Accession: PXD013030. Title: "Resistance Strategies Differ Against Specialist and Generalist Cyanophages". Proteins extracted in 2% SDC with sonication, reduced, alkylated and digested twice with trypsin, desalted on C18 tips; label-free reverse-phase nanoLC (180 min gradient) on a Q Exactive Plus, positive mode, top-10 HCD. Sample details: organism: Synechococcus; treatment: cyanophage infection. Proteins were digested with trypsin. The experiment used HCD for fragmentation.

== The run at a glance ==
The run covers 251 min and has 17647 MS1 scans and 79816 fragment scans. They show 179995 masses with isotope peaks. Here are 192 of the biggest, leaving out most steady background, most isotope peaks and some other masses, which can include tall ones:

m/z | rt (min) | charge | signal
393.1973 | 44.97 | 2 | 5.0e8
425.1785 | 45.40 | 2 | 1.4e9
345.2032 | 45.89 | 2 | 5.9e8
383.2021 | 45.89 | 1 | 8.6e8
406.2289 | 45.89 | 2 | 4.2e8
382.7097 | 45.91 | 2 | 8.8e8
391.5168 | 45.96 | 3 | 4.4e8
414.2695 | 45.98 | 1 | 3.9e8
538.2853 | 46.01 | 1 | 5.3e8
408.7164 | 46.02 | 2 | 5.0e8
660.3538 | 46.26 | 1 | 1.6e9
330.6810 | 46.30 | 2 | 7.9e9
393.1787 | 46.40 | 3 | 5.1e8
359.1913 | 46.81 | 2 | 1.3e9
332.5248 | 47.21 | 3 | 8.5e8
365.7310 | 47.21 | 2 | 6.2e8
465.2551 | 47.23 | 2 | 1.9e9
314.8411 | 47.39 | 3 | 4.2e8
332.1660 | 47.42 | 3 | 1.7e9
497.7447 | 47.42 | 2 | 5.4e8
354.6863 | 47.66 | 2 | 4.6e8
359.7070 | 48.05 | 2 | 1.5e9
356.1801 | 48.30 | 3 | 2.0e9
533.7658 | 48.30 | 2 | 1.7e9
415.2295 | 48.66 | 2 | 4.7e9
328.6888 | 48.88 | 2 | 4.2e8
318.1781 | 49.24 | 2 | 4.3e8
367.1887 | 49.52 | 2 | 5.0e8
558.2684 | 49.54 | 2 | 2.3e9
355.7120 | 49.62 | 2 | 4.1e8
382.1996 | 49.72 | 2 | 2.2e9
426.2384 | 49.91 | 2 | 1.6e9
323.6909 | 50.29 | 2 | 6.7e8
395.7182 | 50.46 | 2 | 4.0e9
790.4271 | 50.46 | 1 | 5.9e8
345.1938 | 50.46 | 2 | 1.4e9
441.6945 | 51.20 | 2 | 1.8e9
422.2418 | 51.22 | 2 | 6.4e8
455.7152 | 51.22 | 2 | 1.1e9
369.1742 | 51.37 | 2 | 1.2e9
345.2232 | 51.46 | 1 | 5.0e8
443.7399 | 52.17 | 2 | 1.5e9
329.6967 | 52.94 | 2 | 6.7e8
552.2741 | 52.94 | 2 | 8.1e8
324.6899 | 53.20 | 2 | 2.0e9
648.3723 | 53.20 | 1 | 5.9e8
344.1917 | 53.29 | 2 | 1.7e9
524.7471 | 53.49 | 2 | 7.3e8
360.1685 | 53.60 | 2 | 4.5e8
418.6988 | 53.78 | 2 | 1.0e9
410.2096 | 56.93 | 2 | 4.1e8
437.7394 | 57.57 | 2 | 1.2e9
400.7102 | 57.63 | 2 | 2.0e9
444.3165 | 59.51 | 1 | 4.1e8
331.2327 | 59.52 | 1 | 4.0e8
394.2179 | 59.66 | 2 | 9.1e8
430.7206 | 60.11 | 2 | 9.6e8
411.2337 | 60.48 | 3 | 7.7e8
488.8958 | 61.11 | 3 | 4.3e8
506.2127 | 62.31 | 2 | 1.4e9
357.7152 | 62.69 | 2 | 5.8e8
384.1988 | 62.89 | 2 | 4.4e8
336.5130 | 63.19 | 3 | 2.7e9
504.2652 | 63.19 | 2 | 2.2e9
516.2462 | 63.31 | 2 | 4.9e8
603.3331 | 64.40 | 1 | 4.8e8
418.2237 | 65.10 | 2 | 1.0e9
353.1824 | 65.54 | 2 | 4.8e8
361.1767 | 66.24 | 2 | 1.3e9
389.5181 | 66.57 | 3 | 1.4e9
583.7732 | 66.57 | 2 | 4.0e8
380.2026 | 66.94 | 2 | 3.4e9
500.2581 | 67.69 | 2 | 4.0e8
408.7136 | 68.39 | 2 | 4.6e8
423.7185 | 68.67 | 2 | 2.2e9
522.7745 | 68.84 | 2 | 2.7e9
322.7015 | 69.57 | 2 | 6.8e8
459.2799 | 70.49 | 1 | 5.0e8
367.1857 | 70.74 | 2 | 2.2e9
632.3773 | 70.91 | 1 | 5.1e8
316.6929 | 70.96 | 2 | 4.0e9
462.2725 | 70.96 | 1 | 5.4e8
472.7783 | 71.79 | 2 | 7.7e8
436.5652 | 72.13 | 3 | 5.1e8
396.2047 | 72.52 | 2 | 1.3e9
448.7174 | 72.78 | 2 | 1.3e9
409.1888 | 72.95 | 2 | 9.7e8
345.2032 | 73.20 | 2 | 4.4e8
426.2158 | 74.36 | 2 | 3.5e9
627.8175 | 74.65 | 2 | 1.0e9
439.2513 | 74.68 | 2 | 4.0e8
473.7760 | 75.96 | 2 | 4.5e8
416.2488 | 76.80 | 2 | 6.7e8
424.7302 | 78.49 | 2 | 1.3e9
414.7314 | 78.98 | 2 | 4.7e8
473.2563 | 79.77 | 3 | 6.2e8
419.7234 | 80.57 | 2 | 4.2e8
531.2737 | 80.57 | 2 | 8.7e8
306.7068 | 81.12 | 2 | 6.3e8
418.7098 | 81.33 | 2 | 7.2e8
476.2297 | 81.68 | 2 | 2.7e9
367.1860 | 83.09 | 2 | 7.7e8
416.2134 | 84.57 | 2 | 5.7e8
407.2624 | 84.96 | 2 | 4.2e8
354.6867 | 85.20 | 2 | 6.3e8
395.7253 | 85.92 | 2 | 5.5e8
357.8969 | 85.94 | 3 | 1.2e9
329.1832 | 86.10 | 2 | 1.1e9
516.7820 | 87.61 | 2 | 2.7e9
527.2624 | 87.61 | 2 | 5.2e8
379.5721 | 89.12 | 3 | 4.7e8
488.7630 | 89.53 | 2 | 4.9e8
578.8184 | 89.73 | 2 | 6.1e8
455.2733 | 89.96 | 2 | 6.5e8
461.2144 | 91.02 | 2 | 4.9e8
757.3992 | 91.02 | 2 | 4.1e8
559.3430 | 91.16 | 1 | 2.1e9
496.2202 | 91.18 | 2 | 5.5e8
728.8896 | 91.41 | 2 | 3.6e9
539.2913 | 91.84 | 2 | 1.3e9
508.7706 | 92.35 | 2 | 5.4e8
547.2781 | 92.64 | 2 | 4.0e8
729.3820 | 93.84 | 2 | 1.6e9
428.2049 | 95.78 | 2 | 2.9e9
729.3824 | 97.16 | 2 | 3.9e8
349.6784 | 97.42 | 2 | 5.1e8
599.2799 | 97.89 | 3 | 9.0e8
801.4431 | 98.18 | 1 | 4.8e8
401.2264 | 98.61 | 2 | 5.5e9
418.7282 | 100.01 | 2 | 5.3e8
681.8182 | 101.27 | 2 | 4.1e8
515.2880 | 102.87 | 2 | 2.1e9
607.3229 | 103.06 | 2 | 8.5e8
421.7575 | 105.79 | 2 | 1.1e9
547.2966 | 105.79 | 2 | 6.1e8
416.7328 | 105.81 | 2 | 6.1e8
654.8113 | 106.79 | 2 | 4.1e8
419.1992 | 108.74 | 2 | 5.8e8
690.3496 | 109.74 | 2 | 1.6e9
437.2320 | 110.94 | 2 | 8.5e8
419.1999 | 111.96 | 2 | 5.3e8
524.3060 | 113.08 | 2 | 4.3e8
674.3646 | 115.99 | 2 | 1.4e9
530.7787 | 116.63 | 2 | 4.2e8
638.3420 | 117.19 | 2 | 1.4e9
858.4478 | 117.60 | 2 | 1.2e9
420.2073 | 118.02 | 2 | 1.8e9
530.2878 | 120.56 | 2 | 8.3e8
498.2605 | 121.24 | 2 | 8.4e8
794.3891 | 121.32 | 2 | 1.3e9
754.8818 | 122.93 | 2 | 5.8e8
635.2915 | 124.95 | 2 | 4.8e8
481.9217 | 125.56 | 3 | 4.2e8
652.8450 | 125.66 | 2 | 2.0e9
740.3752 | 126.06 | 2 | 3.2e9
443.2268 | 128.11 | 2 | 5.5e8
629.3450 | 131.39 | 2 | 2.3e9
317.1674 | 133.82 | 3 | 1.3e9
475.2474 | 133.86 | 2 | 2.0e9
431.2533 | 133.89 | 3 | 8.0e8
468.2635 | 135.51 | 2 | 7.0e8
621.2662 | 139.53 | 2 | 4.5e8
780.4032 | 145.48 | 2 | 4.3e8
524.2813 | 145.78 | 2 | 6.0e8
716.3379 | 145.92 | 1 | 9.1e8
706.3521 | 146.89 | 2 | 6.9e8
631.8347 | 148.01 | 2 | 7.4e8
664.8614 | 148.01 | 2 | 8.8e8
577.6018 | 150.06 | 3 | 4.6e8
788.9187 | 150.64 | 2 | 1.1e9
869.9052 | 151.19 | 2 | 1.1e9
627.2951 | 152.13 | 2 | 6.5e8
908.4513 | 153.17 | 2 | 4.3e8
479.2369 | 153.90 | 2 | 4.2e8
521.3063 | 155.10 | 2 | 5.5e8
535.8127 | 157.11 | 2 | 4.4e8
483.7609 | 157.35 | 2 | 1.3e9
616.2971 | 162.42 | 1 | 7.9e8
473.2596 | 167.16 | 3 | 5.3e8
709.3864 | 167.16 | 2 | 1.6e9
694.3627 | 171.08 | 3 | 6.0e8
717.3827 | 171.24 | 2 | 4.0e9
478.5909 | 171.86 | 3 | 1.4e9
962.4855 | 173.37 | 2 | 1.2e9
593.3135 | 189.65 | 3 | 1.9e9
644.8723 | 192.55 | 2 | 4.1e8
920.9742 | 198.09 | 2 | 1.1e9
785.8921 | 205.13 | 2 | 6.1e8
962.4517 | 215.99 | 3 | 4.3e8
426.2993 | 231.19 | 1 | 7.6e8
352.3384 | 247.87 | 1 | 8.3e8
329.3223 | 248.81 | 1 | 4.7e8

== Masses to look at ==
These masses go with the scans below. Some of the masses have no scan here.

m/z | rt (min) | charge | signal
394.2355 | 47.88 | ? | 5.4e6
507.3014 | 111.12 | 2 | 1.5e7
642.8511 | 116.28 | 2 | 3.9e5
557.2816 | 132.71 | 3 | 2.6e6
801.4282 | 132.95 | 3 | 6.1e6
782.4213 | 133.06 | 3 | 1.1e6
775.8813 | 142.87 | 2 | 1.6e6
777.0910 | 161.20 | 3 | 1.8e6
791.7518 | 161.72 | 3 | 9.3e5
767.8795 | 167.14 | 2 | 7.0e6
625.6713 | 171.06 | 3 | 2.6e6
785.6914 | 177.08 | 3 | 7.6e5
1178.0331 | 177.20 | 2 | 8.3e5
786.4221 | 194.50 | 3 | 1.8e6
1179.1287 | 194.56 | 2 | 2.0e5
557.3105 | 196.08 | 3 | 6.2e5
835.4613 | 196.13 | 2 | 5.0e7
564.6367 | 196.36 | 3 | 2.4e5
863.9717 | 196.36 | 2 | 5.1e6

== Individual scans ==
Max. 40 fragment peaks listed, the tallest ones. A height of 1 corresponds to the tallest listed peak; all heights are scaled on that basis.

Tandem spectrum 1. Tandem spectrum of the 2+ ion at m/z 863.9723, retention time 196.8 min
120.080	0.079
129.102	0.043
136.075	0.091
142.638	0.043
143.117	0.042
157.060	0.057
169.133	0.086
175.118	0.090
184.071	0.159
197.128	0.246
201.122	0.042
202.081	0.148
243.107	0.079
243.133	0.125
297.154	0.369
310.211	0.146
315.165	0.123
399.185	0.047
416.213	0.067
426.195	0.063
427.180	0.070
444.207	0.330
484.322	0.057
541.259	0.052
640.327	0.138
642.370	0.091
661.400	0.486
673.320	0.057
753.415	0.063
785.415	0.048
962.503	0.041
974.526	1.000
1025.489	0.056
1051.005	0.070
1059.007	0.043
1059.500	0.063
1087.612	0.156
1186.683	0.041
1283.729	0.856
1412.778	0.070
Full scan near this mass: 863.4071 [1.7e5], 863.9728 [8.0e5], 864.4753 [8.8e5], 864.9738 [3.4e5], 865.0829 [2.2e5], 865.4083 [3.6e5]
Candidate sequences:
1. [Carbamidomethyl]-GSLEPVIPTDPLIYR, probability 0.60
Explained peaks: imm. Y = 136.075 | int. PV-CO = 169.133 | y1 = 175.118 | b2-H2O = 184.071 | int. PV = 197.128 | int. SL = 201.122 | b2 = 202.081 | int. LE = 243.133 | b3-H2O = 297.154 | int. PVI = 310.211 | b3 = 315.165 | a4 = 416.213 | b4-H2O = 426.195 | b4 = 444.207 | b5 = 541.259 | b6 = 640.327 | y11^2 = 642.370 | y5 = 661.400 | b7 = 753.415 | y8 = 974.526 | y9 = 1087.612 | y10 = 1186.683 | y11 = 1283.729 | y12 = 1412.778

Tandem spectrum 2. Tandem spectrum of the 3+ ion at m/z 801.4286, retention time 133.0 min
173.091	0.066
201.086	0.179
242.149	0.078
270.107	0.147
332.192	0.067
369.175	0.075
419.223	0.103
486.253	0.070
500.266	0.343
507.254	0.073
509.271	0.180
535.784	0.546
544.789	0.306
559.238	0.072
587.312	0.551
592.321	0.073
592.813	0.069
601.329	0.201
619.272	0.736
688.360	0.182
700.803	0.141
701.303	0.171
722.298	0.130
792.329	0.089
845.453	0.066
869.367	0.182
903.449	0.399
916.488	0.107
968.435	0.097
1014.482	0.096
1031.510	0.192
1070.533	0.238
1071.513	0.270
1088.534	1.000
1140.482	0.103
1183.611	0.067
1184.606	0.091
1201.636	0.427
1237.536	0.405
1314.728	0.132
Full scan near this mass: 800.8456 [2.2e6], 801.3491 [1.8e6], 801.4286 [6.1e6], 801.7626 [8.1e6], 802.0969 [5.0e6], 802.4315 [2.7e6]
Candidate sequences:
1. AVAIM[Oxidation]K[Carbamidomethyl]SAATALIGQTNTPASGGAK, probability 0.65
Explained peaks: int. AT = 173.091 | b3 = 242.149 | y4 = 332.192 | y5 = 419.223 | b10-H2O^2 = 500.266 | y11-H2O^2 = 507.254 | b10^2 = 509.271 | b11-H2O^2 = 535.784 | b11^2 = 544.789 | y7 = 587.312 | b12-H2O^2 = 592.321 | b12-NH3^2 = 592.813 | b12^2 = 601.329 | y8 = 688.360 | b8 = 845.453 | y10 = 903.449 | b9 = 916.488 | y11-NH3 = 1014.482 | y11 = 1031.510 | y12 = 1088.534 | y13-H2O = 1183.611 | y13-H2O+i = 1184.606 | prec^2 = 1201.636 | b13 = 1314.728

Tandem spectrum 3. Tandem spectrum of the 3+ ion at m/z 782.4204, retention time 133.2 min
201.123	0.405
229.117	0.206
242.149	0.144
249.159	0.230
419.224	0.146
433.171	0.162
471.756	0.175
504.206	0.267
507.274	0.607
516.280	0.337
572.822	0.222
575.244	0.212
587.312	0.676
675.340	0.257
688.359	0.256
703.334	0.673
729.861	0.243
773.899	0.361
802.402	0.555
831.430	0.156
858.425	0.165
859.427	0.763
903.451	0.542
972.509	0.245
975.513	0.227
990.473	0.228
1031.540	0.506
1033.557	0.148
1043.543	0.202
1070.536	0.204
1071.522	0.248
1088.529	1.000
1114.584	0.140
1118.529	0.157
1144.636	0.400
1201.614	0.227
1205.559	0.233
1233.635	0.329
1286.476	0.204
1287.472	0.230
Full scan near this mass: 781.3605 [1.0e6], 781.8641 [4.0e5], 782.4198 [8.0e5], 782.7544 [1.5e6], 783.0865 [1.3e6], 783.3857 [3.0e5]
Candidate sequences:
1. AVAIM[Oxidation]KSAATALIGQTNTPASGGAK, probability 0.90
Explained peaks: y2-NH3 = 201.123 | b3 = 242.149 | y5 = 419.224 | b10-H2O^2 = 471.756 | b11-H2O^2 = 507.274 | b11^2 = 516.280 | b12^2 = 572.822 | y7 = 587.312 | y8 = 688.359 | y9 = 802.402 | y10 = 903.451 | y22-H2O^2 = 1043.543 | y12 = 1088.529 | b12 = 1144.636 | y13 = 1201.614

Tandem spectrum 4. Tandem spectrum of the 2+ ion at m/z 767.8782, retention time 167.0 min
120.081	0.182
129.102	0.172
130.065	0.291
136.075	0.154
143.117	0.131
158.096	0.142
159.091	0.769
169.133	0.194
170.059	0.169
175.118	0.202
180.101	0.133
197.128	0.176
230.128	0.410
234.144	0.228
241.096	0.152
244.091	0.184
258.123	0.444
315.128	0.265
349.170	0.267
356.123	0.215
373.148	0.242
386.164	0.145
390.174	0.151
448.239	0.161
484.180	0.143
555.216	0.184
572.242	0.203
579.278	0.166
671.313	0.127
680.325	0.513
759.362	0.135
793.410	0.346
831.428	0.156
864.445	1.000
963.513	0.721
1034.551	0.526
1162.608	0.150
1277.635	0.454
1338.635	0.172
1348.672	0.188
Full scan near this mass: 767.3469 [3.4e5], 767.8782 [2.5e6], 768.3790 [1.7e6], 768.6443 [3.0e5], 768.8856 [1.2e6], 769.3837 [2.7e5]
Candidate sequences:
1. WADQAVAITMVDSK, probability 0.99
Explained peaks: y1-H2O = 129.102 | imm. W = 159.091 | a2 = 230.128 | y2 = 234.144 | int. DQ = 244.091 | b2 = 258.123 | int. ADQ = 315.128 | y3 = 349.170 | b3 = 373.148 | int. ADQA = 386.164 | y4 = 448.239 | b4-NH3 = 484.180 | b5-NH3 = 555.216 | b5 = 572.242 | y5 = 579.278 | b6 = 671.313 | y6 = 680.325 | prec-NH3^2 = 759.362 | y7 = 793.410 | y8 = 864.445 | y9 = 963.513 | y10 = 1034.551 | y11 = 1162.608 | y12 = 1277.635 | y13 = 1348.672

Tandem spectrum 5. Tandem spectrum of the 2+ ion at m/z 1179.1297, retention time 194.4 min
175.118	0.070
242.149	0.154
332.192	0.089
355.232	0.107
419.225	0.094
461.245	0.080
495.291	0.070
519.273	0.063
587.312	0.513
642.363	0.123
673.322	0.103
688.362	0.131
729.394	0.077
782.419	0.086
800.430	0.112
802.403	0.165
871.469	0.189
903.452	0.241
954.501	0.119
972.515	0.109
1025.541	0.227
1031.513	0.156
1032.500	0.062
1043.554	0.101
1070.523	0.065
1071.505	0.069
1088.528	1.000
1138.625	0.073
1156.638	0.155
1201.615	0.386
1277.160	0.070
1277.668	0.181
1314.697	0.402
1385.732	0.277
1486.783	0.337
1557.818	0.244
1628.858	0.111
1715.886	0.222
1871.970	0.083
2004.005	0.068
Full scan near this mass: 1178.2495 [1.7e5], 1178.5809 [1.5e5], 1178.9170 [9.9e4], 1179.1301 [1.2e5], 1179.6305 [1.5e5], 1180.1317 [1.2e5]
Relative to scan 3, the neutral mass is about 12.01 Da heavier. The peaks in common include scan 3's b3, y5, y7, y8, y9, y10, y12 and y13. Moved by the same mass: scan 3's b12 to 1156.638.
Candidate sequences:
1. AVAIMK[Formyl]SAATALIGQTNTPASGGAK, probability 0.90
Explained peaks: b3 = 242.149 | y4 = 332.192 | b4 = 355.232 | y5 = 419.225 | y7 = 587.312 | b6 = 642.363 | y8 = 688.362 | b7 = 729.394 | b8-H2O = 782.419 | b8 = 800.430 | y9 = 802.403 | b9 = 871.469 | y10 = 903.452 | b10-H2O = 954.501 | b10 = 972.515 | b11-H2O = 1025.541 | y11 = 1031.513 | b11 = 1043.554 | y12-H2O = 1070.523 | y12-NH3 = 1071.505 | y12 = 1088.528 | b12-H2O = 1138.625 | b12 = 1156.638 | y13 = 1201.615 | y14 = 1314.697 | y15 = 1385.732 | y16 = 1486.783 | y17 = 1557.818 | y18 = 1628.858 | y19 = 1715.886 | y20 = 1871.970

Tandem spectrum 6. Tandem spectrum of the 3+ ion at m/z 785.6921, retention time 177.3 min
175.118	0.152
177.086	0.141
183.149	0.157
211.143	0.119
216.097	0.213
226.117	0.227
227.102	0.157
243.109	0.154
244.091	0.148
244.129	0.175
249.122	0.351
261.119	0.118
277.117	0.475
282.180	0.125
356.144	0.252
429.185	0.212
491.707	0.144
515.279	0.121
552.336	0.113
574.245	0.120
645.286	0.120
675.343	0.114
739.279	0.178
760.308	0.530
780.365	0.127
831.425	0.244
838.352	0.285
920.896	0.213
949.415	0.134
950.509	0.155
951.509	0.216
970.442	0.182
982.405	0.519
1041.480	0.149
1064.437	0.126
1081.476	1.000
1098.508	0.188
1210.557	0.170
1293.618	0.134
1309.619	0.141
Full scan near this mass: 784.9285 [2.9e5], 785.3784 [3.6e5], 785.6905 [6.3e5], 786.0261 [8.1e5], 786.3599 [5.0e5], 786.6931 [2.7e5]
Candidate sequences:
1. DKPPEDGNEVPEEFAADPLAGAS, probability 0.60
Explained peaks: y2 = 177.086 | y3-H2O = 216.097 | b2-H2O = 226.117 | b2-NH3 = 227.102 | b2 = 244.129 | int. PLA = 282.180 | int. PEE = 356.144 | b9^2 = 491.707 | y6 = 515.279 | int. PEEFA = 574.245 | b12-H2O^2 = 645.286 | b17^2 = 920.896 | b9 = 982.405 | b10-NH3 = 1064.437 | b10 = 1081.476

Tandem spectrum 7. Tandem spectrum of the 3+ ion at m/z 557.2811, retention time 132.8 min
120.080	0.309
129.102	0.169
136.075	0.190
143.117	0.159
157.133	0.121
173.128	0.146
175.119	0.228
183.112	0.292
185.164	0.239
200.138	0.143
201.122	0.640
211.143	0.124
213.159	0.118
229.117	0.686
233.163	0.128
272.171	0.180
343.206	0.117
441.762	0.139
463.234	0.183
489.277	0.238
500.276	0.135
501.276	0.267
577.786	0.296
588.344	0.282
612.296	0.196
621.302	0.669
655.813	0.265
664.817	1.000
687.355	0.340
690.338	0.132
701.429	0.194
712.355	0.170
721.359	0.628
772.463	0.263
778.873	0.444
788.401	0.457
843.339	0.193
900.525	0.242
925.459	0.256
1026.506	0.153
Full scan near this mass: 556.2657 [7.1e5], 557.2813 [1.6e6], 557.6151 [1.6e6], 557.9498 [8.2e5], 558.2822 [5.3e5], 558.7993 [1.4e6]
Candidate sequences:
1. LDLSSGATHTWSAAPR, probability 0.99
Explained peaks: y1 = 175.119 | a2 = 201.122 | b2 = 229.117 | y2 = 272.171 | y3 = 343.206 | y8^2 = 463.234 | y5 = 501.276 | y11^2 = 577.786 | y12-H2O^2 = 612.296 | y12^2 = 621.302 | y13-H2O^2 = 655.813 | y13^2 = 664.817 | y6 = 687.355 | y14-H2O^2 = 712.355 | y14^2 = 721.359 | y15^2 = 778.873 | y7 = 788.401 | y8 = 925.459 | y9 = 1026.506
Probably mixed in: VIQALVTAAAR, charge 2, m/z 556.84; its peaks: b2 = 213.159 | y5 = 489.277 | y6 = 588.344 | y7 = 701.429 | y8 = 772.463 | y9 = 900.525

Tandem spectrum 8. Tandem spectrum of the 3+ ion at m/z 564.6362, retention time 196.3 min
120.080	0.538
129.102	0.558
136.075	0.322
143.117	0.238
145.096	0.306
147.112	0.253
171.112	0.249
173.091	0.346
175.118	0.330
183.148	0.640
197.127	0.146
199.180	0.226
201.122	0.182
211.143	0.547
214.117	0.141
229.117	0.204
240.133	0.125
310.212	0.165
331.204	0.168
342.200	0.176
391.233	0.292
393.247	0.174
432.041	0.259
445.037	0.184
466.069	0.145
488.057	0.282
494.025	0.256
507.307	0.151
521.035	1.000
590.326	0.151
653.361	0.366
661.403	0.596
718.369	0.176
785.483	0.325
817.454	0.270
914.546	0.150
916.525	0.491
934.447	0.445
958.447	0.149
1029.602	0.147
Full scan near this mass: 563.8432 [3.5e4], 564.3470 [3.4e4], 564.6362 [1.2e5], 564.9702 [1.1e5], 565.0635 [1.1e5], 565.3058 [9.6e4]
Candidate sequences:
1. GSLEPVIPTDPLIYR plus a sodium ion in place of a proton (+21.982 Da), site not determined, probability 0.40
Explained peaks: imm. Y = 136.075 | y1 = 175.118 | b3-H2O = 240.133 | y5^2 = 331.204 | y5 = 661.403 | b7 = 718.369

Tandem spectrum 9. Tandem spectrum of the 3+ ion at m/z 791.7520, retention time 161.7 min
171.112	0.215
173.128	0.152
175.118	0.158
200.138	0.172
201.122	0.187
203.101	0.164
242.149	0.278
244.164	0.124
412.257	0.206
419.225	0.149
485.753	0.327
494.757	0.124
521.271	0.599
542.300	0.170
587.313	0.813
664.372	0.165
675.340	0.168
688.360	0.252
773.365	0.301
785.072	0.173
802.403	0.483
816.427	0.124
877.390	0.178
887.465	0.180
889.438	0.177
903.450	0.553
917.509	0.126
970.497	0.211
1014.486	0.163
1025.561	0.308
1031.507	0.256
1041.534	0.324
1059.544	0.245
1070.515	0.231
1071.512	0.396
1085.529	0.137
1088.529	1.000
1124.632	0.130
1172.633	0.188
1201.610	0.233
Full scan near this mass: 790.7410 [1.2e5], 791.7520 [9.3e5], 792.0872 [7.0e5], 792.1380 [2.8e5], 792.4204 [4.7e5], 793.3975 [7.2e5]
Candidate sequences:
1. AVAIM[Oxidation]KS[Formyl]AATALIGQTNTPASGGAK, probability 0.50
2. AVAIM[Oxidation]K[Formyl]SAATALIGQTNTPASGGAK, probability 0.40
The site of the modification is ambiguous.
Explained peaks (best match): b2 = 171.112 | y2-H2O = 200.138 | y2-NH3 = 201.122 | b3 = 242.149 | int. LIGQ = 412.257 | y5 = 419.225 | b10-H2O^2 = 485.753 | b10^2 = 494.757 | b11-H2O^2 = 521.271 | y7 = 587.313 | y8 = 688.360 | y9 = 802.403 | b8 = 816.427 | b9 = 887.465 | y10 = 903.450 | b10-H2O = 970.497 | y11-NH3 = 1014.486 | y11 = 1031.507 | b11-H2O = 1041.534 | b11 = 1059.544 | y12-H2O = 1070.515 | y12-NH3 = 1071.512 | y12 = 1088.529 | b12 = 1172.633 | y13 = 1201.610

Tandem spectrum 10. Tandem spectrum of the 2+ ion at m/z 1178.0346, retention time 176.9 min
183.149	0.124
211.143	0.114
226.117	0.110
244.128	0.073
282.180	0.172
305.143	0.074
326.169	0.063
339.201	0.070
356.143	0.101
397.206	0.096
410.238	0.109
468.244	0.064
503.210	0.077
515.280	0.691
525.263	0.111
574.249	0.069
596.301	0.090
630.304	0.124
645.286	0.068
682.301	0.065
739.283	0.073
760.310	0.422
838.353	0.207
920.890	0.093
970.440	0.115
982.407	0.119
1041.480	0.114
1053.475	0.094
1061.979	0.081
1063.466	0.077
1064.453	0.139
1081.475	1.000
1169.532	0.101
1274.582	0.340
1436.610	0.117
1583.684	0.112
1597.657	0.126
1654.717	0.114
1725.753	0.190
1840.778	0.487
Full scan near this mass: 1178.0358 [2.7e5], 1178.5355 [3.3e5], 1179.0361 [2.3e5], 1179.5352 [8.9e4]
Candidate sequences:
1. DKPPEDGNEVPEEFAADPLAGAS, probability 0.90
Explained peaks: int. PL-CO = 183.149 | int. PL = 211.143 | b2-H2O = 226.117 | b2 = 244.128 | int. PLA = 282.180 | y4 = 305.143 | int. EVP = 326.169 | int. PLAG = 339.201 | int. PEE = 356.143 | int. ADPL = 397.206 | int. PLAGA = 410.238 | int. PEEF = 503.210 | y6 = 515.280 | int. PEEFA = 574.249 | y7 = 630.304 | b12-H2O^2 = 645.286 | b6 = 682.301 | b17^2 = 920.890 | b9 = 982.407 | a10 = 1053.475 | b10-H2O = 1063.466 | b10-NH3 = 1064.453 | b10 = 1081.475 | y13 = 1274.582 | b13 = 1436.610 | b14 = 1583.684 | b15 = 1654.717 | b16 = 1725.753 | b17 = 1840.778

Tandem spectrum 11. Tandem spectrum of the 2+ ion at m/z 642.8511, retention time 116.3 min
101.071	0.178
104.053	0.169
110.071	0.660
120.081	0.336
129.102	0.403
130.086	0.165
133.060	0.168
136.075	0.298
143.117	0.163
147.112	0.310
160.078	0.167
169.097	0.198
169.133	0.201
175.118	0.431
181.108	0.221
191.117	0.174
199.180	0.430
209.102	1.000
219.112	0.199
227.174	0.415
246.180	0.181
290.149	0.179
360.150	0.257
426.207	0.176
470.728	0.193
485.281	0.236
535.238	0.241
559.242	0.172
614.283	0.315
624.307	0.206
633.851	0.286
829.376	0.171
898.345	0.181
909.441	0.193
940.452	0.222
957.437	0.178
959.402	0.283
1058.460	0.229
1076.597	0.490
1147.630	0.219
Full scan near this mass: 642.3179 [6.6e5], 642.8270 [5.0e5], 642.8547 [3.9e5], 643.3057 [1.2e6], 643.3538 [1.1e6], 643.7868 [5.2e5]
Candidate sequences:
1. HASVMITEAVVK, probability 0.80
Explained peaks: imm. M = 104.053 | imm. H = 110.071 | y1-H2O = 129.102 | y1-NH3 = 130.086 | y1 = 147.112 | a2 = 181.108 | b2 = 209.102 | y2 = 246.180 | b8-H2O^2 = 426.207 | b9^2 = 470.728 | prec-H2O^2 = 633.851 | b9 = 940.452 | y10 = 1076.597 | y11 = 1147.630

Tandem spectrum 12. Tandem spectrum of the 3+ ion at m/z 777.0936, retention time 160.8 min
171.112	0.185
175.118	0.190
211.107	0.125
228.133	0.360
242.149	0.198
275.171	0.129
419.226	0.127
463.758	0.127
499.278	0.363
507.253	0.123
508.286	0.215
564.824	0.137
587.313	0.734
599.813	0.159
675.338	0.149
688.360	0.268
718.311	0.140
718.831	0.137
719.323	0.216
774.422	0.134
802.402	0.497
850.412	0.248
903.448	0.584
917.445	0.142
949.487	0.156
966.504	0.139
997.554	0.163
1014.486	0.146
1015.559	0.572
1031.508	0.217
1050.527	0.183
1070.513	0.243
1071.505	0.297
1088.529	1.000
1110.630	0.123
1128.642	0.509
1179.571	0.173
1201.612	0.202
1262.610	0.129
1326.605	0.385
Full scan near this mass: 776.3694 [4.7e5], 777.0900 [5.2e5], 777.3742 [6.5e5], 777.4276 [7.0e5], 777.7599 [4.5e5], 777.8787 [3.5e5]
Against scan 3, this peptide measures about 15.98 Da lighter. The peaks in common include scan 3's b3, y5, y7, y8, y9, y10, y12 and y13. Moved by the same mass, divided by the ion's charge: scan 3's b11^2 to 508.286, b12 to 1128.642, b12^2 to 564.824.
Candidate sequences:
1. AVAIMKSAATALIGQTNTPASGGAK, probability 0.90
Explained peaks: b2 = 171.112 | b3 = 242.149 | y3 = 275.171 | y5 = 419.226 | b10-H2O^2 = 463.758 | b11-H2O^2 = 499.278 | y11-H2O^2 = 507.253 | b11^2 = 508.286 | b12^2 = 564.824 | y7 = 587.313 | y8 = 688.360 | y9 = 802.402 | y10 = 903.448 | b11-H2O = 997.554 | y11-NH3 = 1014.486 | b11 = 1015.559 | y11 = 1031.508 | y12-H2O = 1070.513 | y12-NH3 = 1071.505 | y12 = 1088.529 | b12-H2O = 1110.630 | b12 = 1128.642 | y13 = 1201.612

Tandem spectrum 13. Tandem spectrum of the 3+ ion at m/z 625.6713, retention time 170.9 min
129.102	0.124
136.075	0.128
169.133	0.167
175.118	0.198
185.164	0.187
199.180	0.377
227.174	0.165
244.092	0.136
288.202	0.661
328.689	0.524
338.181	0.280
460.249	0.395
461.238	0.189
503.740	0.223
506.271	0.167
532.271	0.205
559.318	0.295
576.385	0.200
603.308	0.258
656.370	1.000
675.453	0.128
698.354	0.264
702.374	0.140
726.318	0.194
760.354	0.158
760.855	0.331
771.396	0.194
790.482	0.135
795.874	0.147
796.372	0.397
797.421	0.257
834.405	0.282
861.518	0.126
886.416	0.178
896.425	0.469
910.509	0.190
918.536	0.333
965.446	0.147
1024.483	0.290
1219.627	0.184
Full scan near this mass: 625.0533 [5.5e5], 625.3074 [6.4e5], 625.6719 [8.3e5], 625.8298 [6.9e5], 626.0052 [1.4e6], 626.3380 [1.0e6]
Candidate sequences:
1. LLIHVVDAGADDPVGDLR, probability 0.99
Explained peaks: y1 = 175.118 | a2 = 199.180 | b2 = 227.174 | int. DAG = 244.092 | y2 = 288.202 | y6^2 = 328.689 | y4 = 460.249 | y5 = 559.318 | b5 = 576.385 | y6 = 656.370 | b6 = 675.453 | y7 = 771.396 | b7 = 790.482 | b8 = 861.518 | y8 = 886.416 | b9 = 918.536 | b12 = 1219.627

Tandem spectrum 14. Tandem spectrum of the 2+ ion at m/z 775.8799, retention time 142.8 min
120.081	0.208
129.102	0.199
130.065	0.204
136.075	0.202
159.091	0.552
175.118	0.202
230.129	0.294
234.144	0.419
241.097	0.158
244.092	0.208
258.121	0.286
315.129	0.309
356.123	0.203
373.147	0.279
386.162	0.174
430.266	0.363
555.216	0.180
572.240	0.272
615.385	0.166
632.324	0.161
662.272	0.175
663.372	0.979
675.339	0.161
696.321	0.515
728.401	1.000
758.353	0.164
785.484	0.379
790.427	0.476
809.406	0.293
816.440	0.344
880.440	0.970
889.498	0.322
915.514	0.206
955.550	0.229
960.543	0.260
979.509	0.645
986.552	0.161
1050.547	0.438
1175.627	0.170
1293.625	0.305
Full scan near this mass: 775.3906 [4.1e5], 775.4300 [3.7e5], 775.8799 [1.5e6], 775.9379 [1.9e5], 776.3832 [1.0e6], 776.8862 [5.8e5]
Against scan 4, this peptide measures about 16.00 Da heavier. Shared peaks include scan 4's b2, b3, b5 and y2. Shifted by that mass: that scan's y6 to 696.321, y7 to 809.406, y8 to 880.440, y9 to 979.509, y10 to 1050.547.
Candidate sequences:
1. WADQAVAITM[Oxidation]VDSK, probability 0.99
Explained peaks: y1-H2O = 129.102 | imm. W = 159.091 | a2 = 230.129 | y2 = 234.144 | int. DQ = 244.092 | b2 = 258.121 | int. ADQ = 315.129 | b3 = 373.147 | b5-NH3 = 555.216 | b5 = 572.240 | y6-CH4SO = 632.324 | y6 = 696.321 | y7 = 809.406 | y8-CH4SO = 816.440 | y8 = 880.440 | y9-CH4SO = 915.514 | y9 = 979.509 | y10-CH4SO = 986.552 | y10 = 1050.547 | y12 = 1293.625

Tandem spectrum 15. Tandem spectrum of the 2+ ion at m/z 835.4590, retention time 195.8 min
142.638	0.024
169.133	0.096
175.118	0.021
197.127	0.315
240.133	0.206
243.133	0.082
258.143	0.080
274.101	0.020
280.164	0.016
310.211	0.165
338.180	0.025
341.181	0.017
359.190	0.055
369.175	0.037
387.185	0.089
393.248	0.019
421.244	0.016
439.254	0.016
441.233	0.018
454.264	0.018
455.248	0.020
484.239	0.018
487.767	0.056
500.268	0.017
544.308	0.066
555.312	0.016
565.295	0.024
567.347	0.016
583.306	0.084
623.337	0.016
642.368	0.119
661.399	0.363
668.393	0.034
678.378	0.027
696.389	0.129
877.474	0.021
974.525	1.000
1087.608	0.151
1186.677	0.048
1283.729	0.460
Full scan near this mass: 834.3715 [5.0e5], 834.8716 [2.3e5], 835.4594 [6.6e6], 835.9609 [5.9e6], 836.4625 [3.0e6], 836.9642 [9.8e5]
Candidate sequences:
1. GSLEPVIPTDPLIYR, probability 0.99
Explained peaks: int. PV-CO = 169.133 | y1 = 175.118 | int. PV = 197.127 | b3-H2O = 240.133 | int. LE = 243.133 | b3 = 258.143 | int. PVI = 310.211 | y2 = 338.180 | a4 = 359.190 | b4-H2O = 369.175 | b4 = 387.185 | int. LEPV = 439.254 | b5 = 484.239 | y8^2 = 487.767 | y9^2 = 544.308 | a6 = 555.312 | b6-H2O = 565.295 | b6 = 583.306 | int. PVIPTD = 623.337 | y11^2 = 642.368 | y5 = 661.399 | a7 = 668.393 | b7-H2O = 678.378 | b7 = 696.389 | y7 = 877.474 | y8 = 974.525 | y9 = 1087.608 | y10 = 1186.677 | y11 = 1283.729

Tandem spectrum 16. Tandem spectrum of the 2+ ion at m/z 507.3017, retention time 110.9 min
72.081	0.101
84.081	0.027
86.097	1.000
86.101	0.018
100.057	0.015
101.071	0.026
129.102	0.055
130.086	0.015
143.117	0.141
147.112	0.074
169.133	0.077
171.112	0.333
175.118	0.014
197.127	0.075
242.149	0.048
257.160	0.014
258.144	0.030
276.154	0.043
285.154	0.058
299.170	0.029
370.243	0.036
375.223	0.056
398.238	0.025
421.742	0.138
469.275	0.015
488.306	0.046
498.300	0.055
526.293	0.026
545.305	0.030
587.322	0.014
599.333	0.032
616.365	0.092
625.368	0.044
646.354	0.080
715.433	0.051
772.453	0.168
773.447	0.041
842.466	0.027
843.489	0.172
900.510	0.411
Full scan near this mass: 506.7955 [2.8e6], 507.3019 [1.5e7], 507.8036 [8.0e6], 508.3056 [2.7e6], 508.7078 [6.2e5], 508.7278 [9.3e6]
Candidate sequences:
1. IGAGVQLVEK, probability 0.99
Explained peaks: imm. V = 72.081 | imm. K-NH3 = 84.081 | imm. L/I = 86.097 | imm. Q = 101.071 | y1-H2O = 129.102 | y1-NH3 = 130.086 | a2 = 143.117 | y1 = 147.112 | b2 = 171.112 | b3 = 242.149 | y2-H2O = 258.144 | y2 = 276.154 | int. GVQ = 285.154 | b4 = 299.170 | a5 = 370.243 | y3 = 375.223 | b5 = 398.238 | y4 = 488.306 | prec-H2O^2 = 498.300 | b6 = 526.293 | y5-NH3 = 599.333 | y5 = 616.365 | y6 = 715.433 | y7 = 772.453 | y8 = 843.489 | y9 = 900.510

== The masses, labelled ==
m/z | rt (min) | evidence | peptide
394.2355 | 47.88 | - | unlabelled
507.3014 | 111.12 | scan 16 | IGAGVQLVEK
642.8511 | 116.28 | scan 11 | HASVMITEAVVK (uncertain)
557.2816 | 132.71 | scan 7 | LDLSSGATHTWSAAPR
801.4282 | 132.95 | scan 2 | AVAIM[Oxidation]K[Carbamidomethyl]SAATALIGQTNTPASGGAK (uncertain)
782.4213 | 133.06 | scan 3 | AVAIM[Oxidation]KSAATALIGQTNTPASGGAK
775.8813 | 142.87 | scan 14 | WADQAVAITM[Oxidation]VDSK
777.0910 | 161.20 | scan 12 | AVAIMKSAATALIGQTNTPASGGAK
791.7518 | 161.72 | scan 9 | AVAIM[Oxidation]KS[Formyl]AATALIGQTNTPASGGAK (site uncertain)
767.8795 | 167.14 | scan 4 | WADQAVAITMVDSK
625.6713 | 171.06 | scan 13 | LLIHVVDAGADDPVGDLR
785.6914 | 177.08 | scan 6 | DKPPEDGNEVPEEFAADPLAGAS (uncertain)
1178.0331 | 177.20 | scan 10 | DKPPEDGNEVPEEFAADPLAGAS
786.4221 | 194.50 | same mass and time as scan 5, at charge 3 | AVAIMK[Formyl]SAATALIGQTNTPASGGAK
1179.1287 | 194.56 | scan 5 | AVAIMK[Formyl]SAATALIGQTNTPASGGAK
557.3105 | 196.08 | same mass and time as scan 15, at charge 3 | GSLEPVIPTDPLIYR
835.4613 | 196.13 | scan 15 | GSLEPVIPTDPLIYR
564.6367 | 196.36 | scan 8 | GSLEPVIPTDPLIYR plus a sodium ion in place of a proton (+21.982 Da), site not determined (only a guess)
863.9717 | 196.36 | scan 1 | [Carbamidomethyl]-GSLEPVIPTDPLIYR (uncertain)